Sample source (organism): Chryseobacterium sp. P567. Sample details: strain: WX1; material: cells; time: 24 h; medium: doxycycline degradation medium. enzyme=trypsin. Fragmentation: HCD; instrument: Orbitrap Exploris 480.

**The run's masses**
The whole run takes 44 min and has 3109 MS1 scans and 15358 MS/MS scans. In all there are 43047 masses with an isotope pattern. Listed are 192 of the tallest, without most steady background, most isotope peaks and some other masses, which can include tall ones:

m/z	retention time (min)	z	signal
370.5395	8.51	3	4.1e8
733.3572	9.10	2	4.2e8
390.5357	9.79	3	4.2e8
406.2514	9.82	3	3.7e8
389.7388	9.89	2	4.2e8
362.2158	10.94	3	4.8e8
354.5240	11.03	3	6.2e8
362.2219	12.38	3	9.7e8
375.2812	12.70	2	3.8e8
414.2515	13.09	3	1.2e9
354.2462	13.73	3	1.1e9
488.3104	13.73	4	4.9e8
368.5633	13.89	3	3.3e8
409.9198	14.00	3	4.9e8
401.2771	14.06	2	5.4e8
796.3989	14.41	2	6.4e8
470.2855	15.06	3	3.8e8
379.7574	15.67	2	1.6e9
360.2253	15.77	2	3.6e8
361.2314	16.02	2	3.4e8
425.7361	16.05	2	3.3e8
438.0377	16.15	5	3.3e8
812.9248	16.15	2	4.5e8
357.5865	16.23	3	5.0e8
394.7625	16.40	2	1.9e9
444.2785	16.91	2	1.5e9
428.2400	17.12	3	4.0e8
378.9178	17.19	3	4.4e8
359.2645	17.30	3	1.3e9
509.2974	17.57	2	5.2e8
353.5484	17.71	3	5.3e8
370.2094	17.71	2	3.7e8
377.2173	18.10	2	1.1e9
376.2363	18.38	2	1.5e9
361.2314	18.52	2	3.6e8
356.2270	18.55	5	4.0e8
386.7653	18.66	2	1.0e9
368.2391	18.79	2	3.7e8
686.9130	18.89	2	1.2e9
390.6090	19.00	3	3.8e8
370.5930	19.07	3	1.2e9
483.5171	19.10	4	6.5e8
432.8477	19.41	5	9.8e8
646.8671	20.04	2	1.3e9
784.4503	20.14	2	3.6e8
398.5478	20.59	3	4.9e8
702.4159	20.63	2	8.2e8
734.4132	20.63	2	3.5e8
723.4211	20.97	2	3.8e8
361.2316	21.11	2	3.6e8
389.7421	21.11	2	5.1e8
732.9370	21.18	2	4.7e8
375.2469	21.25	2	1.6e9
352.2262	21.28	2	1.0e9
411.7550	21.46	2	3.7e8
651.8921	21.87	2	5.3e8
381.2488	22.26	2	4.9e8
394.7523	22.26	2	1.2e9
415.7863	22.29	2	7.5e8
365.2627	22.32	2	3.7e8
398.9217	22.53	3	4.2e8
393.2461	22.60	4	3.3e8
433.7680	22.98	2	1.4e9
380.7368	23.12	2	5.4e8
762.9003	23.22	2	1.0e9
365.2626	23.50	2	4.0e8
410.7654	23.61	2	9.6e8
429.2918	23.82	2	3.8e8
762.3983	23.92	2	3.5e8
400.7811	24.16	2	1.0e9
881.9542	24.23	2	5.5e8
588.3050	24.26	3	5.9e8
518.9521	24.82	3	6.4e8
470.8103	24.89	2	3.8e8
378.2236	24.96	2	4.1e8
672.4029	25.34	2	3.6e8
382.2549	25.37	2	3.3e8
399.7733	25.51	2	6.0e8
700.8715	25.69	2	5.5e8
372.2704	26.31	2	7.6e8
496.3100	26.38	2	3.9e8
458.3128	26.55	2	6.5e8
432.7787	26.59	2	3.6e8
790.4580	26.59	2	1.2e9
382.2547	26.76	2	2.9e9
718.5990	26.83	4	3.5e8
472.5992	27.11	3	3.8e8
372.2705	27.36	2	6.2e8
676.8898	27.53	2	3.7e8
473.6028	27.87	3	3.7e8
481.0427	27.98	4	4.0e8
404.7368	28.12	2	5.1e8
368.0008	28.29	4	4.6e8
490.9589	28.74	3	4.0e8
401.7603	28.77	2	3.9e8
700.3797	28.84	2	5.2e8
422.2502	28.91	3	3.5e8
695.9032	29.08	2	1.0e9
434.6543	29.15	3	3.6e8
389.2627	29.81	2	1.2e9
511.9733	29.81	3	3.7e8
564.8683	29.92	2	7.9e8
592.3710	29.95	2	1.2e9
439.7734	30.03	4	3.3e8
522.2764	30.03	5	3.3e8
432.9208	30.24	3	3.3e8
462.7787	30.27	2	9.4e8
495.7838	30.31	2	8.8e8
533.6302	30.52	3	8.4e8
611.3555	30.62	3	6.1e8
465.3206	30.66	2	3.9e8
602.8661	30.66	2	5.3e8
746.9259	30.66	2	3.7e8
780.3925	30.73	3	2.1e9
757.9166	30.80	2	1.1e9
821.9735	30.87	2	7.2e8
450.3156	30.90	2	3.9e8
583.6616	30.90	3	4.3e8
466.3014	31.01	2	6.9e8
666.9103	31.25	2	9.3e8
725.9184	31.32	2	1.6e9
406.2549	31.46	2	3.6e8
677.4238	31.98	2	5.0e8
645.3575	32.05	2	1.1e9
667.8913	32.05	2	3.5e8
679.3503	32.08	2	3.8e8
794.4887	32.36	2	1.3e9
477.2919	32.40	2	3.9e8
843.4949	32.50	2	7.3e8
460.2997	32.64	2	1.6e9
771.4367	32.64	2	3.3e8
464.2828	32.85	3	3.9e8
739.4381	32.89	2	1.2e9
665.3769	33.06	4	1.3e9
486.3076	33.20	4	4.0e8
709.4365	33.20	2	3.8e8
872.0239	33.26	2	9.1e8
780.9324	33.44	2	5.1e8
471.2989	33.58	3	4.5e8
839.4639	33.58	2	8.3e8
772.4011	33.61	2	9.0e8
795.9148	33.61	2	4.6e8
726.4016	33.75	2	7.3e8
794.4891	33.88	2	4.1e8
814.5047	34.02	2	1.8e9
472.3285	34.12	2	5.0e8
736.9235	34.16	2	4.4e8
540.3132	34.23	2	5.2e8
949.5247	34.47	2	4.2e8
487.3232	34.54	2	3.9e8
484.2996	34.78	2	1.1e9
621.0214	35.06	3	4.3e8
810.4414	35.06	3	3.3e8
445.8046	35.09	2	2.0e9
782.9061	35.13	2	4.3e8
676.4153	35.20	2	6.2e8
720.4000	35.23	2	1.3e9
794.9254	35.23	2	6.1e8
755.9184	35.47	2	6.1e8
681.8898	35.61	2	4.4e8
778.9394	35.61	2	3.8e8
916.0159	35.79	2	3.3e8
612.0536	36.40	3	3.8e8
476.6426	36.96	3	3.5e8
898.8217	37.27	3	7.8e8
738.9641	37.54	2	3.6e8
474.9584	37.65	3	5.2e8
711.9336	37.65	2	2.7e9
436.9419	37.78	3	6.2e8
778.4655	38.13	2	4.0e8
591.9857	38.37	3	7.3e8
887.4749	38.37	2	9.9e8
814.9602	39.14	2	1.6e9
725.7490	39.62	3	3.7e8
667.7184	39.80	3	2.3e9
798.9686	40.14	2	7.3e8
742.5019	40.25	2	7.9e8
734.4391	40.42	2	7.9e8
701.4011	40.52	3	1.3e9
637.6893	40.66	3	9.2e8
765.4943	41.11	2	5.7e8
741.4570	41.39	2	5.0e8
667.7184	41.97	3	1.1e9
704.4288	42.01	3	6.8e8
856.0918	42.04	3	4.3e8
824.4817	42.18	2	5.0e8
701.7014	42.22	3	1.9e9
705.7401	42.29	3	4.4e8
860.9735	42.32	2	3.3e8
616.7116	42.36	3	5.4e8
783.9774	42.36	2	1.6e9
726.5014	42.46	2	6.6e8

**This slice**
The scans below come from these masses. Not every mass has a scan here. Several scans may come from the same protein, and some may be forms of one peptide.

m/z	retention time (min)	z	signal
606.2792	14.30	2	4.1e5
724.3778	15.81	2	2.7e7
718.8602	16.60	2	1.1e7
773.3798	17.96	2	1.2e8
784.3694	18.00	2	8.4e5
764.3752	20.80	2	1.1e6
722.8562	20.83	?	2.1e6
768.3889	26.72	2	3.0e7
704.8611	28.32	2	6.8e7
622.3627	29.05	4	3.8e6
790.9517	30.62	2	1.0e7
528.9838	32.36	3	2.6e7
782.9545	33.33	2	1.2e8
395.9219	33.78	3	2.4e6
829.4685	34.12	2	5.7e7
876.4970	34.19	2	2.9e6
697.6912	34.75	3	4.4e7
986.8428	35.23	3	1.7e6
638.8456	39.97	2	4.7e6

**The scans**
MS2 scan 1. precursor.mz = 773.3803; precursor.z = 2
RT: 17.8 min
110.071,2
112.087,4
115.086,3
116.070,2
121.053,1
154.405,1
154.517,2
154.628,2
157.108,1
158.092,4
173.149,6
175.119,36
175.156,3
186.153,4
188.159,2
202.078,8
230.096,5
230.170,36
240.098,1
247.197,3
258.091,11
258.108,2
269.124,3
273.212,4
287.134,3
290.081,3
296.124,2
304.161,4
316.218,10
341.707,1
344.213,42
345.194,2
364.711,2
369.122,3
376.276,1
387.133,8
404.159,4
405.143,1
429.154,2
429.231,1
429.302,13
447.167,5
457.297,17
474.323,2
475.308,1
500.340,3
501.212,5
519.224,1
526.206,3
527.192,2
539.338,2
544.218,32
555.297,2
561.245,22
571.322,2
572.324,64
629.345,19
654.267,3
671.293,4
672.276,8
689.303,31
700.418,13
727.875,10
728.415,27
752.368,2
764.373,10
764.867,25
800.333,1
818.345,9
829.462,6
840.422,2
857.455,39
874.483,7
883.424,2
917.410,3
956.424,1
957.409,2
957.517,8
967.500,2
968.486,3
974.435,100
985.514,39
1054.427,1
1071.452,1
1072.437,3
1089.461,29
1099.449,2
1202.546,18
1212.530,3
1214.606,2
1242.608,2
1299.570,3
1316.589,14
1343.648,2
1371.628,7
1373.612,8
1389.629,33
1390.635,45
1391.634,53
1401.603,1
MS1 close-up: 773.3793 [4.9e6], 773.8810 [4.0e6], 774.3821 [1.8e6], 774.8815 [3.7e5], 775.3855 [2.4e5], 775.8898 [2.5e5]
Peak labels:
112.087,R-NH3 immonium
157.108,y1-H2O
158.092,y1-NH3
175.119,y1
230.096,internal PC(cam)-CO
230.170,tag ion
240.098,internal EQ-H2O
258.091,internal PC(cam)
258.108,internal EQ
287.134,y2-NH3
290.081,internal C(cam)E
304.161,y2
316.218,a1
344.213,b1
369.122,internal PC(cam)E-H2O
387.133,internal PC(cam)E
429.302,a2
447.167,y3-NH3
457.297,b2
544.218,y4-NH3
555.297,b3-NH3
561.245,y4
572.324,b3
629.345,b4
671.293,y5-H2O
672.276,y5-NH3
689.303,y5
700.418,a5
728.415,b5
764.373,p-H2O++
764.867,p-NH3++
800.333,y6-H2O
818.345,y6
829.462,a6
840.422,b6-NH3
857.455,b6
917.410,y7
956.424,y8-H2O
957.409,y8-NH3
957.517,a7
967.500,b7-H2O
968.486,b7-NH3
974.435,y8
985.514,b7
1071.452,y9-H2O
1072.437,y9-NH3
1089.461,y9
1202.546,y10
1214.606,a9
1242.608,b9
1343.648,a10
1371.628,b10
Best candidate: (tmt)-NIDGVEQPC(cam)ER
How sure: confident

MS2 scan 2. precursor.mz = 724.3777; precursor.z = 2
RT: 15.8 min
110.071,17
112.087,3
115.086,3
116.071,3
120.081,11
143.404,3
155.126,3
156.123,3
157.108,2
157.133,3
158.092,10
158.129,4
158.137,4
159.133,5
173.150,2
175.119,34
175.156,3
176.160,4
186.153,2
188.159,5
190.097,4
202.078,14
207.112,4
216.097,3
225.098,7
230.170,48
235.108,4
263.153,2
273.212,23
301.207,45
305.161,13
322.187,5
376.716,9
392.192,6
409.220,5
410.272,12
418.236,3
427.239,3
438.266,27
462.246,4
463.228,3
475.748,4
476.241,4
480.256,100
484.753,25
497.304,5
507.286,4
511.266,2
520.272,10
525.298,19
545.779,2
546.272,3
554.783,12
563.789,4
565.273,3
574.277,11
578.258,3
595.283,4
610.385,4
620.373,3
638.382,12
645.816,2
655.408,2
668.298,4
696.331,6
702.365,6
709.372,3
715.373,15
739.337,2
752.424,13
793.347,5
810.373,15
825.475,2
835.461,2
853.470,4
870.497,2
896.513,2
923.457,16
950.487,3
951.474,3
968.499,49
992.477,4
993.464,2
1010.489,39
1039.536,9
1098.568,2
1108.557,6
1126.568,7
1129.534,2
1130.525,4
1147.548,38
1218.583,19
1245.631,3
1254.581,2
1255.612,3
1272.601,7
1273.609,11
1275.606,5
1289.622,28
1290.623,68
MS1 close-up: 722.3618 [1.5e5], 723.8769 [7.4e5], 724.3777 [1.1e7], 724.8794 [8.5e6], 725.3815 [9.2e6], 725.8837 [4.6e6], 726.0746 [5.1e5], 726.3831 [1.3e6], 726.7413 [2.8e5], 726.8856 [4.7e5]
Peak labels:
110.071,H immonium
112.087,R-NH3 immonium
120.081,F immonium
157.108,y1-H2O
158.092,y1-NH3
175.119,y1
207.112,internal SF-CO
216.097,internal NT
225.098,internal HS
230.170,tag ion
235.108,internal SF
273.212,a1
301.207,b1
305.161,y2-NH3
322.187,y2
376.716,b5++
392.192,y3-NH3
409.220,y3
410.272,a2
418.236,b6-H2O++
427.239,b6++
438.266,b2
462.246,y4-H2O
463.228,y4-NH3
475.748,b7-H2O++
476.241,b7-NH3++
480.256,y4
484.753,b7++
497.304,a3
507.286,b3-H2O
511.266,b8-H2O++
520.272,b8++
525.298,b3
554.783,b9-H2O++
563.789,b9++
565.273,y10-H2O++
574.277,y10++
578.258,y5-NH3
595.283,y5
610.385,a4
620.373,b4-H2O
638.382,b4
696.331,y6
715.373,p-H2O++
752.424,b5
793.347,y7-NH3
810.373,y7
825.475,a6
835.461,b6-H2O
853.470,b6
923.457,y8
950.487,b7-H2O
951.474,b7-NH3
968.499,b7
992.477,y9-H2O
993.464,y9-NH3
1010.489,y9
1039.536,b8
1098.568,a9
1108.557,b9-H2O
1126.568,b9
1129.534,y10-H2O
1130.525,y10-NH3
1147.548,y10
Best candidate: (tmt)-AHSLNTDASFR
How sure: confident

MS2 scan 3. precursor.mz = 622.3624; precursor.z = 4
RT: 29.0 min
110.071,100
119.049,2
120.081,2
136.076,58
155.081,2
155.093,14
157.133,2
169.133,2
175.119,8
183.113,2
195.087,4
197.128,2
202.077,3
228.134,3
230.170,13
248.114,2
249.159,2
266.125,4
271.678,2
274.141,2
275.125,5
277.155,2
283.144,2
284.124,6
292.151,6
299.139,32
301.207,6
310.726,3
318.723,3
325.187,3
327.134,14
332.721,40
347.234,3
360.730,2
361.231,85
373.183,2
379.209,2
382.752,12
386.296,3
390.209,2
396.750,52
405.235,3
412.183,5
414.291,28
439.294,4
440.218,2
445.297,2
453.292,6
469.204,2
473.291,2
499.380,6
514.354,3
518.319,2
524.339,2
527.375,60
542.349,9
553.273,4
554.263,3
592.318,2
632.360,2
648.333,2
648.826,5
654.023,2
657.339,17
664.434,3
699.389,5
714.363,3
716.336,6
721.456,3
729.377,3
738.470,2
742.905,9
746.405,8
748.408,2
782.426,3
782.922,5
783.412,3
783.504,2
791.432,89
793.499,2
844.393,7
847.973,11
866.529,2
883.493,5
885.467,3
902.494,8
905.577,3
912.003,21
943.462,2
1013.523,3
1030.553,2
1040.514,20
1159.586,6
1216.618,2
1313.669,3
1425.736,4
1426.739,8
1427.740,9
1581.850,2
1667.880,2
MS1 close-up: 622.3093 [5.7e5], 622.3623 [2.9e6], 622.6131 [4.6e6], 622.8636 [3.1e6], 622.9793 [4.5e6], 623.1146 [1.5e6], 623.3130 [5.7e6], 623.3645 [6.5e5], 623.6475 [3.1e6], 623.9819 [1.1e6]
Peak labels:
110.071,H immonium
136.076,Y immonium
169.133,internal PV-CO
175.119,y1
195.087,internal HG
197.128,internal PV
228.134,internal VQ
230.170,tag ion
266.125,internal HGA
299.139,internal YY-CO
301.207,b1
325.187,internal PVQ
327.134,internal YY
332.721,b4++
361.231,b5++
373.183,y3-NH3
379.209,internal IHGA
386.296,a2
390.209,y3
396.750,b6++
414.291,b2
445.297,internal SK(tmt)
453.292,b7++
499.380,a3
524.339,internal PSK(tmt)-H2O
527.375,b3
542.349,internal PSK(tmt)
553.273,y4
554.263,internal VQYY
654.023,y15+++
664.434,b4
699.389,y9++
716.336,y5
721.456,b5
738.470,internal PSK(tmt)PV
742.905,y10++
782.426,y11-H2O++
782.922,y11-NH3++
791.432,y11++
844.393,y6
847.973,y12++
866.529,internal PSK(tmt)PVQ
883.493,y13++
905.577,b7
912.003,y14++
943.462,y7
1040.514,y8
1581.850,y11
Best candidate: (tmt)-ALIHGALPSK(tmt)PVQYYSQR
How sure: confident

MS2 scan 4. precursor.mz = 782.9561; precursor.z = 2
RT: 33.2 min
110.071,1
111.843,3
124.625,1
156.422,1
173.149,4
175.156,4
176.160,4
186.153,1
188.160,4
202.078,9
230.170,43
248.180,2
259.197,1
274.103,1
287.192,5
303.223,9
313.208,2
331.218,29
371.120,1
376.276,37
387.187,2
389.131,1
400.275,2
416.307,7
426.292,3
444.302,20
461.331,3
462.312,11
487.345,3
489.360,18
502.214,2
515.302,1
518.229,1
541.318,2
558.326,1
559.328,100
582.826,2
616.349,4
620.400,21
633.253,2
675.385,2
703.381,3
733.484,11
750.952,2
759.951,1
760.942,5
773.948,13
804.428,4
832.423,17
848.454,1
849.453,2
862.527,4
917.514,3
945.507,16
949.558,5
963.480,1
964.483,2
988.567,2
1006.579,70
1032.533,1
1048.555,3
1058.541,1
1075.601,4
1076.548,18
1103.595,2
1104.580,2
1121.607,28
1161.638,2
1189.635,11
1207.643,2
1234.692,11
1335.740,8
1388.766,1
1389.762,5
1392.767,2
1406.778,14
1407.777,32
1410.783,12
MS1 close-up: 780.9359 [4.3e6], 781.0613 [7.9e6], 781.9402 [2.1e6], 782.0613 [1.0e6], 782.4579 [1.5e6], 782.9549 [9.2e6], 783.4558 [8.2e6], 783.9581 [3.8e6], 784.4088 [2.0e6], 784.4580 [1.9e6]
Peak labels:
230.170,tag ion
274.103,internal GSE
303.223,a1
331.218,b1
376.276,y1
387.187,internal GSEI
389.131,internal N(deam)GSE
416.307,a2
426.292,b2-H2O
444.302,b2
489.360,y2
541.318,b3-H2O
559.328,b3
616.349,b4
620.400,y3
675.385,a5
703.381,b5
733.484,y4
773.948,p-H2O++
804.428,a6
832.423,b6
862.527,y5
917.514,a7
945.507,b7
949.558,y6
988.567,y7-H2O
1006.579,y7
1048.555,a8
1058.541,b8-H2O
1076.548,b8
1103.595,y8-H2O
1104.580,y8-NH3
1121.607,y8
1161.638,a9
1189.635,b9
1234.692,y9
Best candidate: (tmt)-TLN(deam)GSEIMIK(tmt)
How sure: confident

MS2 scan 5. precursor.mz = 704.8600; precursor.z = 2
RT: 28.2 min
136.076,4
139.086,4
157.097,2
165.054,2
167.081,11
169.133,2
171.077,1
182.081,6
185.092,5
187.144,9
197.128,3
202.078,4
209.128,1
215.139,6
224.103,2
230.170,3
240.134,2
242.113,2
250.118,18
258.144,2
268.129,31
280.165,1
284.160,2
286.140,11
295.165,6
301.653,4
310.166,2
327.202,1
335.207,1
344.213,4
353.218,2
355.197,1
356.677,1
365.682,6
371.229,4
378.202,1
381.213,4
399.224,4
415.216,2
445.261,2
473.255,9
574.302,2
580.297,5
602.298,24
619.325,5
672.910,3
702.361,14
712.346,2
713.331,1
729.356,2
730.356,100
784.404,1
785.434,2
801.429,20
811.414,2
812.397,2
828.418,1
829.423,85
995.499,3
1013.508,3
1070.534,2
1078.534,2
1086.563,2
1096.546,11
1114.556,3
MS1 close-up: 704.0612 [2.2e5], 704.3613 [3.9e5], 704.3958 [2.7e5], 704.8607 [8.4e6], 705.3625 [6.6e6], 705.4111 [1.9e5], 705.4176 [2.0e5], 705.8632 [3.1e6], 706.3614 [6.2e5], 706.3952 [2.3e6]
Peak labels:
136.076,Y immonium
157.097,internal PS-CO
167.081,internal PS-H2O
169.133,internal VP-CO
182.081,y1
185.092,internal PS
187.144,internal TL-CO
197.128,internal VP
215.139,internal TL
230.170,tag ion
268.129,internal PST-H2O
284.160,internal VPS
286.140,internal PST
295.165,y2
344.213,b1
378.202,y3-H2O
399.224,internal PSTL
445.261,a2
473.255,b2
574.302,a3
580.297,y5
602.298,b3
702.361,a4
712.346,b4-H2O
713.331,b4-NH3
730.356,b4
801.429,a5
811.414,b5-H2O
812.397,b5-NH3
829.423,b5
995.499,b7-H2O
1013.508,b7
1086.563,a8
1096.546,b8-H2O
1114.556,b8
Best candidate: (tmt)-NEEQVPSTLY
How sure: confident

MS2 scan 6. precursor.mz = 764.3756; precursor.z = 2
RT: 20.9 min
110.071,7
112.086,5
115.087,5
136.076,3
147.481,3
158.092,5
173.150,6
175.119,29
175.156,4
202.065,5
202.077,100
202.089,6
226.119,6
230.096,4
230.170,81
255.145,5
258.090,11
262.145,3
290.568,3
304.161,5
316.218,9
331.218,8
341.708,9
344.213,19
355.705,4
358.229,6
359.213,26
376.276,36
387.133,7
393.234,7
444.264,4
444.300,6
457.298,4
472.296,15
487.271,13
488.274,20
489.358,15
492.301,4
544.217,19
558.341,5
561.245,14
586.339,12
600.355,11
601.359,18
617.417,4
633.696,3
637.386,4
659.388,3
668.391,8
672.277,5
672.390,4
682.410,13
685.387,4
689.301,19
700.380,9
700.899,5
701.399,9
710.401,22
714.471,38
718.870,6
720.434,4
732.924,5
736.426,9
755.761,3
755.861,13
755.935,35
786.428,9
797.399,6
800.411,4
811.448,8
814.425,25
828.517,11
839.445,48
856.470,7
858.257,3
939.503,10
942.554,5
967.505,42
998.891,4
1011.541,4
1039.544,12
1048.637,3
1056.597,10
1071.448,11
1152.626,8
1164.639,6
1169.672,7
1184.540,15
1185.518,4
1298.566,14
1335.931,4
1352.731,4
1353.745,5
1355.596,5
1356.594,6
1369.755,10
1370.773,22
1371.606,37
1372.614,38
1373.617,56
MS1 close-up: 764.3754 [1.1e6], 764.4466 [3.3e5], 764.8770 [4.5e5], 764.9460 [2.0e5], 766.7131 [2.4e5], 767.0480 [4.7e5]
Relative to scan 1, this peptide measures about 18.01 Da lighter. Recurring here: scan 1's b1, b2, y1, y2, y4 and y5. Shifted by that mass: scan 1's b5 to 710.401, b6 to 839.445, b7 to 967.505, y9 to 1071.448, y10 to 1184.540.
Peak labels:
112.086,R-NH3 immonium
158.092,y1-NH3
175.119,y1
230.170,tag ion
304.161,y2
316.218,a1
344.213,b1
387.133,internal PC(cam)E
457.298,b2
544.217,y4-NH3
561.245,y4
672.277,y5-NH3
682.410,a5
689.301,y5
710.401,b5
755.861,p-NH3++
811.448,a6
839.445,b6
939.503,a7
967.505,b7
1071.448,y9
1184.540,y10
Best candidate: (tmt)-NID(-h2o)GVEQPC(cam)ER
How sure: probable

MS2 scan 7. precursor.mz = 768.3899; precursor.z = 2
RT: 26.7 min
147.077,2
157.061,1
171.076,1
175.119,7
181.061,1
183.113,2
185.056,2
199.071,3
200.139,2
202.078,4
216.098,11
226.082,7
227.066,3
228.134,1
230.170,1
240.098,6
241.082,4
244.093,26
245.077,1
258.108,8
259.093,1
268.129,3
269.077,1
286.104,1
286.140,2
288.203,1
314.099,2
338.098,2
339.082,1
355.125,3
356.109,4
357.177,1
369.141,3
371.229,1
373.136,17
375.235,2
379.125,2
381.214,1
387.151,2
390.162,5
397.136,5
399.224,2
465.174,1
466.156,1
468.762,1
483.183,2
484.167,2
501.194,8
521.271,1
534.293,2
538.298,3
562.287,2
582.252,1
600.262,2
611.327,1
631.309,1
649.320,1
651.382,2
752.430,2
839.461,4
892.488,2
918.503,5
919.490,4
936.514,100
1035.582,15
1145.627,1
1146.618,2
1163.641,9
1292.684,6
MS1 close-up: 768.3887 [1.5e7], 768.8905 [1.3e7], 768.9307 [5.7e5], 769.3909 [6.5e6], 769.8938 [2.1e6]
Peak labels:
175.119,y1
200.139,internal QV-CO
216.098,a2
226.082,b2-H2O
227.066,b2-NH3
228.134,internal QV
240.098,internal EQ-H2O
241.082,internal EE-H2O
244.093,b2
258.108,internal EQ
259.093,internal EE
268.129,internal PST-H2O
286.140,internal PST
288.203,y2
355.125,b3-H2O
356.109,b3-NH3
357.177,internal EQV
369.141,internal EEQ-H2O
373.136,b3
375.235,y3
387.151,internal EEQ
399.224,internal PSTL
468.762,y8++
483.183,b4-H2O
484.167,b4-NH3
501.194,b4
521.271,y4-NH3
538.298,y4
562.287,internal PSTLY
582.252,b5-H2O
600.262,b5
649.320,internal PSTLYS
651.382,y5
752.430,y6
839.461,y7
918.503,y8-H2O
919.490,y8-NH3
936.514,y8
1035.582,y9
1145.627,y10-H2O
1146.618,y10-NH3
1163.641,y10
1292.684,y11
Best candidate: NEEQVPSTLYSIR
How sure: confident

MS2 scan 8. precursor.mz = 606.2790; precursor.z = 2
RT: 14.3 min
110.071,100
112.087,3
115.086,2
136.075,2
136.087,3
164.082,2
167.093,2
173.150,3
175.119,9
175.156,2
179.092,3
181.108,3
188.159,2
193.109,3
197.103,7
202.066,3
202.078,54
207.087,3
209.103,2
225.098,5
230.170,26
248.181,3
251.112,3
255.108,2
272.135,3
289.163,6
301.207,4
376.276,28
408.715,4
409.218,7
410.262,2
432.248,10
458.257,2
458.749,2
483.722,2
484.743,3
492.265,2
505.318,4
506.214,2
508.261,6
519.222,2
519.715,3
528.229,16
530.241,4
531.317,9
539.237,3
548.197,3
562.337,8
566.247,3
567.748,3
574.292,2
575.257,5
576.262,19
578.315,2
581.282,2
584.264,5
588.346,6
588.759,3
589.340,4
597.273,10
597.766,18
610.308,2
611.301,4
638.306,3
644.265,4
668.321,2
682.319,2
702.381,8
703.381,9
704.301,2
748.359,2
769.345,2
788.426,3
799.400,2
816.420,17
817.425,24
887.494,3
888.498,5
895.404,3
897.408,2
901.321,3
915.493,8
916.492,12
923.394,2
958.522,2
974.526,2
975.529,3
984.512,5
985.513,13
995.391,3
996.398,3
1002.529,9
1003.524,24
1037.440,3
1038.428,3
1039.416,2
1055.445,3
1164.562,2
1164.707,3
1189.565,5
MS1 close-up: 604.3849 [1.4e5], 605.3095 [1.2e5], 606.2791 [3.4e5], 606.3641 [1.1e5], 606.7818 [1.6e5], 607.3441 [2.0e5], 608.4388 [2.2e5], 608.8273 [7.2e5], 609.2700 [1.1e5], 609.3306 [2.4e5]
Peak labels: no assignments
Best candidate: not identified

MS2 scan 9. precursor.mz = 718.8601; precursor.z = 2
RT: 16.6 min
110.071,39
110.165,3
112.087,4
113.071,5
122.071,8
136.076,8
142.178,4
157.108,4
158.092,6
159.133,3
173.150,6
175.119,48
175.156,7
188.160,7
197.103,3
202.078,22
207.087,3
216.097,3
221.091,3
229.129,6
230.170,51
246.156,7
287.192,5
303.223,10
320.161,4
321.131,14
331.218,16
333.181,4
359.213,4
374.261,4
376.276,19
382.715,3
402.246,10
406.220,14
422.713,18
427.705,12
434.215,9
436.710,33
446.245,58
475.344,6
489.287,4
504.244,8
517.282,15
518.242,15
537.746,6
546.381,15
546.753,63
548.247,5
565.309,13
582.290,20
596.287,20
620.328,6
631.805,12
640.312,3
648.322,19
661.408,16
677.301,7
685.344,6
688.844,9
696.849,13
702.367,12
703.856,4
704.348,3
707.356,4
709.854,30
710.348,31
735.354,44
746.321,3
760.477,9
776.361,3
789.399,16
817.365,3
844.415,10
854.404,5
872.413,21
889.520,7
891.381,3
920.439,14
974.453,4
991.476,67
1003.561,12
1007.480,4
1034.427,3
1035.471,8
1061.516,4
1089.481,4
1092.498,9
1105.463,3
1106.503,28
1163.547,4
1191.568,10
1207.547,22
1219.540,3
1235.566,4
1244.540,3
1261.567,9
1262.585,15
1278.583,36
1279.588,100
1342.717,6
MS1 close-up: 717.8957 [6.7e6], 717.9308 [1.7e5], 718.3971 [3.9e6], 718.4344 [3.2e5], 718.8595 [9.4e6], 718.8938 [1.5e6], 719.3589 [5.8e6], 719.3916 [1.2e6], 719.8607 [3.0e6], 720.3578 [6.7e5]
Peak labels:
110.071,H immonium
112.087,R-NH3 immonium
136.076,Y immonium
157.108,y1-H2O
158.092,y1-NH3
175.119,y1
221.091,internal YG
229.129,y2-NH3
230.170,tag ion
246.156,y2
303.223,a1
320.161,internal YGV
331.218,b1
402.246,y4
427.705,b6-H2O++
436.710,b6++
446.245,b2
489.287,a3
517.282,b3
518.242,b7++
537.746,b8-H2O++
546.753,b8++
565.309,y5
596.287,b9++
620.328,a4
631.805,b10++
648.322,b4
685.344,y6-NH3
702.367,y6
707.356,a5
709.854,p-H2O++
710.348,p-NH3++
735.354,b5
789.399,y7
844.415,a6
854.404,b6-H2O
872.413,b6
920.439,y8
974.453,y9-NH3
991.476,y9
1007.480,a7
1035.471,b7
1089.481,y10-NH3
1092.498,b8
1106.503,y10
1191.568,b9
Best candidate: (tmt)-TDAMSHYGVAR
How sure: confident

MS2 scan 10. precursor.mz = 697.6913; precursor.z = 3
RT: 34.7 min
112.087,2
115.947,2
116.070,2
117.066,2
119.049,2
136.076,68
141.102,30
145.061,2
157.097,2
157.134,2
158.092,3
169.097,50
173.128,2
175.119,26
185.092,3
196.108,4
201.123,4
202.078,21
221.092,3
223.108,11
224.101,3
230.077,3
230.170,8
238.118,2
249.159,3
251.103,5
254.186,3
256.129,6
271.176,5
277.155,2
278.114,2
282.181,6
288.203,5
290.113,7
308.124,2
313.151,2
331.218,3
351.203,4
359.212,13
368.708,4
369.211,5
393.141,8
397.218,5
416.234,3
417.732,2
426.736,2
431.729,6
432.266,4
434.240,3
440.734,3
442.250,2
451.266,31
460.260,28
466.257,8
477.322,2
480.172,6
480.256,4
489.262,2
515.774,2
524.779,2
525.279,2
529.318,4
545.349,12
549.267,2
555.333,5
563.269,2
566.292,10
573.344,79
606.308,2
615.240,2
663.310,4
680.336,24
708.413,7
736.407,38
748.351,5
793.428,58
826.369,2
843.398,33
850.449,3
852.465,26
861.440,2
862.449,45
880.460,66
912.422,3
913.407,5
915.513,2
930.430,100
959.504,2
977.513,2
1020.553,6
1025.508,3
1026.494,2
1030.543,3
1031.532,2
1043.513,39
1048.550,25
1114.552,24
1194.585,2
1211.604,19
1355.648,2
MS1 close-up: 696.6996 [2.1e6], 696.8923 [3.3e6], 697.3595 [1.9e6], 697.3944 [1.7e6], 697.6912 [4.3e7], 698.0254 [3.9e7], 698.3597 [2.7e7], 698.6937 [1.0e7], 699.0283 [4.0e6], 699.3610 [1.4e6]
Peak labels:
112.087,R-NH3 immonium
117.066,internal GS-CO
136.076,Y immonium
141.102,internal PA-CO
145.061,internal GS
157.097,internal SP-CO
158.092,y1-NH3
169.097,internal PA
173.128,internal IS-CO
175.119,y1
185.092,internal SP
201.123,internal IS
221.092,internal YG
223.108,internal SY-CO
230.077,internal ND
230.170,tag ion
238.118,internal SPA-H2O
249.159,internal LY-CO
251.103,internal SY
256.129,internal SPA
271.176,y2-NH3
277.155,internal LY
278.114,internal YN
282.181,internal PAI
288.203,y2
290.113,internal YGS-H2O
308.124,internal YGS
313.151,internal GSPA
331.218,a1
359.212,b1
369.211,internal SPAI
393.141,internal YND
432.266,a2
434.240,y3-NH3
442.250,b2-H2O
451.266,y3
460.260,b2
480.172,internal SYND
545.349,a3
549.267,y4-NH3
555.333,b3-H2O
566.292,y4
573.344,b3
606.308,y10++
663.310,y5-NH3
680.336,y5
708.413,a4
736.407,b4
793.428,b5
826.369,y6-NH3
843.398,y6
852.465,a6
862.449,b6-H2O
880.460,b6
912.422,y7-H2O
913.407,y7-NH3
930.430,y7
959.504,b7-H2O
977.513,b7
1020.553,a8
1025.508,y8-H2O
1026.494,y8-NH3
1030.543,b8-H2O
1043.513,y8
1048.550,b8
1114.552,y9
1194.585,y10-NH3
1211.604,y10
1355.648,y12
Best candidate: (tmt)-ETLYGSPAISYNDYLR
How sure: possible
Alternatives: (tmt)-ETIYGSPAISYNDYLR - possible
I/L variants: identical fragment masses.

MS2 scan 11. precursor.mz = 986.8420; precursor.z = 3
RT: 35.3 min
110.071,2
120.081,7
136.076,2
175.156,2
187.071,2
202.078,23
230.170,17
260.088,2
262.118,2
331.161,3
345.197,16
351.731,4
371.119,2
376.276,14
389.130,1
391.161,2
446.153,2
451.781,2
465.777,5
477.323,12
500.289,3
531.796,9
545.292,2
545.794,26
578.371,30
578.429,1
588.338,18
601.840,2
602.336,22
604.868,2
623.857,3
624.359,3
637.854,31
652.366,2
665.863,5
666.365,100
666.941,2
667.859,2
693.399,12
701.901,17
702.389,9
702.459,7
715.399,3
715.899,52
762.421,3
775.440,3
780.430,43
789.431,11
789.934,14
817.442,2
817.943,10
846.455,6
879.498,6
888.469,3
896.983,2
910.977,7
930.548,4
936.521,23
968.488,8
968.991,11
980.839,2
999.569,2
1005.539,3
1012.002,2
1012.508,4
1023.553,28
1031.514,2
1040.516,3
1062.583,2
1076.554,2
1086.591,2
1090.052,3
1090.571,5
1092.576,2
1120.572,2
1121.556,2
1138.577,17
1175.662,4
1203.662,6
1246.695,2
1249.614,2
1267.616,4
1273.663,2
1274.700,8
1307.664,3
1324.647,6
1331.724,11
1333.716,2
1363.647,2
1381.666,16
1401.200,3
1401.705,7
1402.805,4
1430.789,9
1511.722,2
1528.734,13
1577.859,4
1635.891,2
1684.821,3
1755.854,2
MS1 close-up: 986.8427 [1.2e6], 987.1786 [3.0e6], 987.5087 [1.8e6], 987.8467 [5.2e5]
Peak labels:
120.081,F immonium
187.071,internal GE
230.170,tag ion
260.088,internal N(deam)SG
262.118,internal FGG
331.161,internal SGVS
345.197,b1
351.731,b2++
376.276,y1
389.130,internal PMC(cam)
391.161,internal FGGE
465.777,b4++
477.323,y2
545.794,b5++
578.371,y3
602.336,b6++
637.854,b7++
666.365,b8++
693.399,y4
702.459,b2
715.899,b9++
762.421,y5-H2O
780.430,y5
789.431,b10++
789.934,b10++ iso1
817.943,b11++
846.455,b12++
879.498,y6
910.977,b13++
930.548,b4
936.521,y7
968.488,b14++
968.991,b14++ iso1
980.839,p-H2O+++
1005.539,y8-H2O
1012.002,b15++
1012.508,b15++ iso1
1023.553,y8
1031.514,b16-H2O++
1040.516,b16++
1062.583,a5
1090.052,b17++
1090.571,b5
1120.572,y9-H2O
1121.556,y9-NH3
1138.577,y9
1175.662,a6
1203.662,b6
1249.614,y10-H2O
1267.616,y10
1274.700,b7
1307.664,y21++
1324.647,y11
1331.724,b8
1363.647,y12-H2O
1381.666,y12
1430.789,b9
1528.734,y13
1577.859,b10
1684.821,y15
1755.854,y16
Best candidate: (tmt)-DK(tmt)PMC(cam)IAGVFGGEN(deam)SGVSDTTK(tmt)
How sure: confident

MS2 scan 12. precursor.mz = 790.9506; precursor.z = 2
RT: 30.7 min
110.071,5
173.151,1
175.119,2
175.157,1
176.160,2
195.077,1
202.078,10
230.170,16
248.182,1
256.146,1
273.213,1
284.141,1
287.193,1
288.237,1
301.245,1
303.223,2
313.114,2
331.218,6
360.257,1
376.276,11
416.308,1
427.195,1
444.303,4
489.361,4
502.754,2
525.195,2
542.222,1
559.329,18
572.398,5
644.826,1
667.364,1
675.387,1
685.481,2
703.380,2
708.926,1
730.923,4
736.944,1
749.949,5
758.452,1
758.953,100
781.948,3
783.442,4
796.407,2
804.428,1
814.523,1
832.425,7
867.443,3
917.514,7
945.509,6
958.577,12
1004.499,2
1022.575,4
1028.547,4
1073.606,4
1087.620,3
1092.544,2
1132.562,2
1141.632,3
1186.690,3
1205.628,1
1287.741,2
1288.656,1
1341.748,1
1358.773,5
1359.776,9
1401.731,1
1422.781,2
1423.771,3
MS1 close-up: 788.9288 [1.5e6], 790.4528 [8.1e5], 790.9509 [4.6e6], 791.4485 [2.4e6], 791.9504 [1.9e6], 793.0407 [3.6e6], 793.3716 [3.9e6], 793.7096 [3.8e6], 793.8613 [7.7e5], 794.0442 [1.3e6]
Compared with scan 4, the neutral mass is about 15.99 Da heavier. Recurring here: that scan's b1, b2, b3, b5, b6, b7, y1 and y2. Moved by the same mass: scan 4's b8 to 1092.544, b9 to 1205.628, y7 to 1022.575.
Peak labels:
230.170,tag ion
303.223,a1
331.218,b1
376.276,y1
416.308,a2
444.303,b2
489.361,y2
559.329,b3
572.398,y3-CH4SO
675.387,a5
685.481,y4-CH4SO
703.380,b5
758.953,p-CH4SO++
781.948,p-H2O++
804.428,a6
814.523,y5-CH4SO
832.425,b6
917.514,a7
945.509,b7
958.577,y7-CH4SO
1022.575,y7
1028.547,b8-CH4SO
1073.606,y8-CH4SO
1092.544,b8
1141.632,b9-CH4SO
1186.690,y9-CH4SO
1205.628,b9
Best candidate: (tmt)-TLN(deam)GSEIM(ox)IK(tmt)
How sure: confident

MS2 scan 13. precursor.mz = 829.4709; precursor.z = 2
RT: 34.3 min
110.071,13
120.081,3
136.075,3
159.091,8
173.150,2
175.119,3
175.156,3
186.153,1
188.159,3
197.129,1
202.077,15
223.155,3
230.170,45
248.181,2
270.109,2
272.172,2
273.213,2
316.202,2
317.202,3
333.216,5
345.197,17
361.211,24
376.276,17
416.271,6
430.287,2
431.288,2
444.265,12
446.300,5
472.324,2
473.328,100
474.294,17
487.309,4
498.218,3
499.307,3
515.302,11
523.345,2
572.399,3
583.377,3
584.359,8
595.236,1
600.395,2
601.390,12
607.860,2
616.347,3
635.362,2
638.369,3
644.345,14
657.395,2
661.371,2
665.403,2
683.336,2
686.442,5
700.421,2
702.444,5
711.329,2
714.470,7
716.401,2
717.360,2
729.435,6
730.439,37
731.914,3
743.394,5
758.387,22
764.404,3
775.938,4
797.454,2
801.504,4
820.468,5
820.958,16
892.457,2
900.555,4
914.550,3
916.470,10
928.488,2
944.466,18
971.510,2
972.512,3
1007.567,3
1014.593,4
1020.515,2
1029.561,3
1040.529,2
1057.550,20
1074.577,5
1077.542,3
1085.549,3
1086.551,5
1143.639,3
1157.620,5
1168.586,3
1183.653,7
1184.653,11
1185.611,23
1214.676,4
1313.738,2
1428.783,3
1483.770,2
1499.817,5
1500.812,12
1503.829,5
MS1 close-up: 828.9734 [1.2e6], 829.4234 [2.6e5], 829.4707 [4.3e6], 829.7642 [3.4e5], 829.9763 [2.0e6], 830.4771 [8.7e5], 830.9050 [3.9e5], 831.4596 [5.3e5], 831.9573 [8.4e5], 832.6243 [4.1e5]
Peak labels:
159.091,W immonium
230.170,tag ion
317.202,a1
345.197,b1
376.276,y1
416.271,a2
444.265,b2
473.328,y2
487.309,a3
515.302,b3
583.377,y3-H2O
584.359,y3-NH3
601.390,y3
616.347,a4
644.345,b4
714.470,y4
758.387,b5
820.468,p-H2O++
820.958,p-NH3++
900.555,y5
916.470,a6
944.466,b6
1014.593,y6
1029.561,a7
1040.529,b7-NH3
1057.550,b7
1143.639,y7
1157.620,a8
1168.586,b8-NH3
1185.611,b8
1214.676,y8
1313.738,y9
Best candidate: (tmt)-DVAENWLQPK(tmt)
How sure: confident

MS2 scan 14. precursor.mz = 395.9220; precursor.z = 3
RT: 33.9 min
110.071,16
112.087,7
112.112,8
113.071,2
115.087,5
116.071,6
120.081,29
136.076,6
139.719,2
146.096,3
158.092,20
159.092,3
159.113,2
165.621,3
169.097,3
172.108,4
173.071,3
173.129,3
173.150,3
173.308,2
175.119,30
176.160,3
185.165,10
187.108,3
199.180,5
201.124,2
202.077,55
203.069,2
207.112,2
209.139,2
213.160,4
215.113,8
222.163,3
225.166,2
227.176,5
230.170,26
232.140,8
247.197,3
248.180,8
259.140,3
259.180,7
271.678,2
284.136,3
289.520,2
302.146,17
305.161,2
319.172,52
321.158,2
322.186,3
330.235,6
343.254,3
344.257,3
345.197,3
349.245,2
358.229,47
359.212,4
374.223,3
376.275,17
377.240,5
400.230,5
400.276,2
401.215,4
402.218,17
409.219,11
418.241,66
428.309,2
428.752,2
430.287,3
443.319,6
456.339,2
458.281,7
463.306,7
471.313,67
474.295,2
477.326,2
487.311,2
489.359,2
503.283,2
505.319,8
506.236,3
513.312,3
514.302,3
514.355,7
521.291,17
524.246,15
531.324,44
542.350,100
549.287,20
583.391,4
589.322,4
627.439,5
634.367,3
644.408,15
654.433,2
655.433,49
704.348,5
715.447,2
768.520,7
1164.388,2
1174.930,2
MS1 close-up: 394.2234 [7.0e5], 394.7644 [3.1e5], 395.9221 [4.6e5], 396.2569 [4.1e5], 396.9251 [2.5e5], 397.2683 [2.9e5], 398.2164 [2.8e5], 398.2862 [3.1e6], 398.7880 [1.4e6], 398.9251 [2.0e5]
Peak labels:
112.087,R-NH3 immonium
158.092,y1-NH3
159.113,internal VS-CO
169.097,internal VS-H2O
175.119,y1
185.165,internal LV-CO
187.108,internal VS
199.180,internal LL-CO
213.160,internal LV
215.113,y2-NH3
227.176,internal LL
230.170,tag ion
232.140,y2
302.146,y3-NH3
319.172,y3
330.235,a1
358.229,b1
400.230,y4-H2O
401.215,y4-NH3
418.241,y4
443.319,a2
471.313,b2
513.312,y5-H2O
514.302,y5-NH3
514.355,a3
531.324,y5
542.350,b3
627.439,a4
644.408,y6
655.433,b4
715.447,y7
768.520,b5
Best candidate: (tmt)-QLALLVSGR
How sure: likely
Alternatives: (tmt)-QLAILVSGR - unlikely
I/L variants: identical fragment masses.

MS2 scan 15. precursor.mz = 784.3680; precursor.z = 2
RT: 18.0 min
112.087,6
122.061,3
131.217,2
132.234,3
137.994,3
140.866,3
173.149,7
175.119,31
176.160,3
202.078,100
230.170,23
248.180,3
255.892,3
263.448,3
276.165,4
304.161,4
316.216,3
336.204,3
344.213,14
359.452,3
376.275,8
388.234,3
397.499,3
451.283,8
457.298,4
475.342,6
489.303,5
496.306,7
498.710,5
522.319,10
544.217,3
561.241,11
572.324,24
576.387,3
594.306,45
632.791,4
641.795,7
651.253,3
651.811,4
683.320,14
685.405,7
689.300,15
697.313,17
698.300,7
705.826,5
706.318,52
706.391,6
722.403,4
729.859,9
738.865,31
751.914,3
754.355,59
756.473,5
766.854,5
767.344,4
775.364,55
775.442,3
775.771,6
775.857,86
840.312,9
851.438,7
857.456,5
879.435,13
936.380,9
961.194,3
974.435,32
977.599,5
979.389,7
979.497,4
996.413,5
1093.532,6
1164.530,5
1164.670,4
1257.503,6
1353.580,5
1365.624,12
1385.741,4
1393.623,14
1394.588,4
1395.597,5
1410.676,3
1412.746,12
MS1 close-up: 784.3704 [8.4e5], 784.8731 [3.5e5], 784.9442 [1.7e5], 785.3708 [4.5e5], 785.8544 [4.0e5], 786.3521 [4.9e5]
Against scan 1, this peptide measures about 21.98 Da heavier. Shared peaks include that scan's b1, b2, b3, y1, y2, y4 and y5. Shifted by that mass: scan 1's b6 to 879.435, b10 to 1393.623, y6 to 840.312, y8 to 996.413.
Peak labels:
112.087,R-NH3 immonium
175.119,y1
230.170,tag ion
304.161,y2
316.216,a1
344.213,b1
457.298,b2
498.710,y8++
544.217,y4-NH3
561.241,y4
572.324,b3
689.300,y5
775.364,p-H2O++
775.857,p-NH3++
840.312,y6
851.438,a6
879.435,b6
979.389,y8-NH3
996.413,y8
1365.624,a10
1393.623,b10
Best candidate: (tmt)-NIDGVEQPC(cam)ER + a sodium ion in place of a proton (+21.982 Da) (site open)
How sure: probable

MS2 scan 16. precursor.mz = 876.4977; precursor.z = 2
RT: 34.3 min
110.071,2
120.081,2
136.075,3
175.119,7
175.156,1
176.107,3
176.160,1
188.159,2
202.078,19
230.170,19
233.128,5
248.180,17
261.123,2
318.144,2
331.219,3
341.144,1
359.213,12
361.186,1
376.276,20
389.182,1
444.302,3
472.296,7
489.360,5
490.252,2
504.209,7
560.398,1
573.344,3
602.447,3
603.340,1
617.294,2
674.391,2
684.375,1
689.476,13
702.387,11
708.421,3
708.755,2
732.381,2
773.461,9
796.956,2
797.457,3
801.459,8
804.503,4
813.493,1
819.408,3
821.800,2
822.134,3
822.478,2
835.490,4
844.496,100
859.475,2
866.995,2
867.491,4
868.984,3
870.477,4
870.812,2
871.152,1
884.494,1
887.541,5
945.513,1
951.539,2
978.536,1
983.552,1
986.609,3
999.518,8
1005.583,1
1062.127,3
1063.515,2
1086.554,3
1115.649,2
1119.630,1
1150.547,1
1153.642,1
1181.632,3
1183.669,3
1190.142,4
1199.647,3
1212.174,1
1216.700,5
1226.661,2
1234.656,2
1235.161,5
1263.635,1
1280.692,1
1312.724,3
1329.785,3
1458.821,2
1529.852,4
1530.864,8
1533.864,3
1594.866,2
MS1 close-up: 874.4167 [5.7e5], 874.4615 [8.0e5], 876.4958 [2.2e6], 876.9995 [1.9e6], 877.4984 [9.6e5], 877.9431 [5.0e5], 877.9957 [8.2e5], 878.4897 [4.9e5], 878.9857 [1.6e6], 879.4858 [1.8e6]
Peak labels:
230.170,tag ion
331.219,a1
359.213,b1
376.276,y1
444.302,a2
472.296,b2
489.360,y2
573.344,b3
602.447,y3
674.391,a4
684.375,b4-H2O
689.476,y4
702.387,b4
773.461,a5
801.459,b5
804.503,y5
844.496,p-CH4SO++
867.491,p-H2O++
884.494,b6-CH4SO
887.541,y6-CH4SO
951.539,y6
986.609,y7-CH4SO
999.518,b7-CH4SO
1063.515,b7
1086.554,b8-CH4SO
1115.649,y8-CH4SO
1150.547,b8
1216.700,y9-CH4SO
1263.635,b9
1280.692,y9
1312.724,b10-CH4SO
1329.785,y10-CH4SO
Best candidate: (tmt)-EITEVM(ox)DSLIK(tmt)
How sure: confident

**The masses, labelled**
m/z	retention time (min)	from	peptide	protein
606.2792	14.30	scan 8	unknown	-
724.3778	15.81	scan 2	(tmt)-AHSLNTDASFR	pheT
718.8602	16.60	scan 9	(tmt)-TDAMSHYGVAR	pheT
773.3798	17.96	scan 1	(tmt)-NIDGVEQPC(cam)ER	Taurine catabolism dioxygenase TauD (A0A411DMK7)
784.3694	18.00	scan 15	(tmt)-NIDGVEQPC(cam)ER with a sodium ion in place of a proton (+21.982 Da); the site is not settled	Taurine catabolism dioxygenase TauD (A0A411DMK7)
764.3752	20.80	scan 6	(tmt)-NID(-h2o)GVEQPC(cam)ER	Taurine catabolism dioxygenase TauD (A0A411DMK7)
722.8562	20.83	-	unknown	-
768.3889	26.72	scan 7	NEEQVPSTLYSIR	Taurine catabolism dioxygenase TauD (A0A411DMK7)
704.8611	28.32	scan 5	(tmt)-NEEQVPSTLY	Taurine catabolism dioxygenase TauD (A0A411DMK7)
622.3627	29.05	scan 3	(tmt)-ALIHGALPSK(tmt)PVQYYSQR	Taurine catabolism dioxygenase TauD (A0A411DMK7)
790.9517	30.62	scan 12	(tmt)-TLN(deam)GSEIM(ox)IK(tmt)	pheT
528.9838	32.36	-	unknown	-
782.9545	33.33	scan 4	(tmt)-TLN(deam)GSEIMIK(tmt)	pheT
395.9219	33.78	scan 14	(tmt)-QLALLVSGR (I or L uncertain)	pheT
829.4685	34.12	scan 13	(tmt)-DVAENWLQPK(tmt)	pheT
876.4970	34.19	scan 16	(tmt)-EITEVM(ox)DSLIK(tmt)	pheT
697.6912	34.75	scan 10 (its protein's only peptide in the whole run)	(tmt)-ETLYGSPAISYNDYLR (I or L uncertain)	lpxD (rests on one peptide)
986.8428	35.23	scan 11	(tmt)-DK(tmt)PMC(cam)IAGVFGGEN(deam)SGVSDTTK(tmt)	pheT
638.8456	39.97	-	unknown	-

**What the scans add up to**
- Scans 1, 3, 5, 6, 7 and 15: 4 peptides of Taurine catabolism dioxygenase TauD (EU348_10555, A0A411DMK7, Chryseobacterium indologenes). These scans cover residues 122-139, 190-202 and 316-326 of its 365 residues.
- Scans 2, 4, 9, 11, 12, 13, 14 and 16: 7 peptides of Phenylalanine--tRNA ligase beta subunit (pheT, A0A411DMG8, Chryseobacterium indologenes). These scans cover residues 176-186, 310-319, 323-344, 364-374, 597-615 and 778-788 of its 800 residues.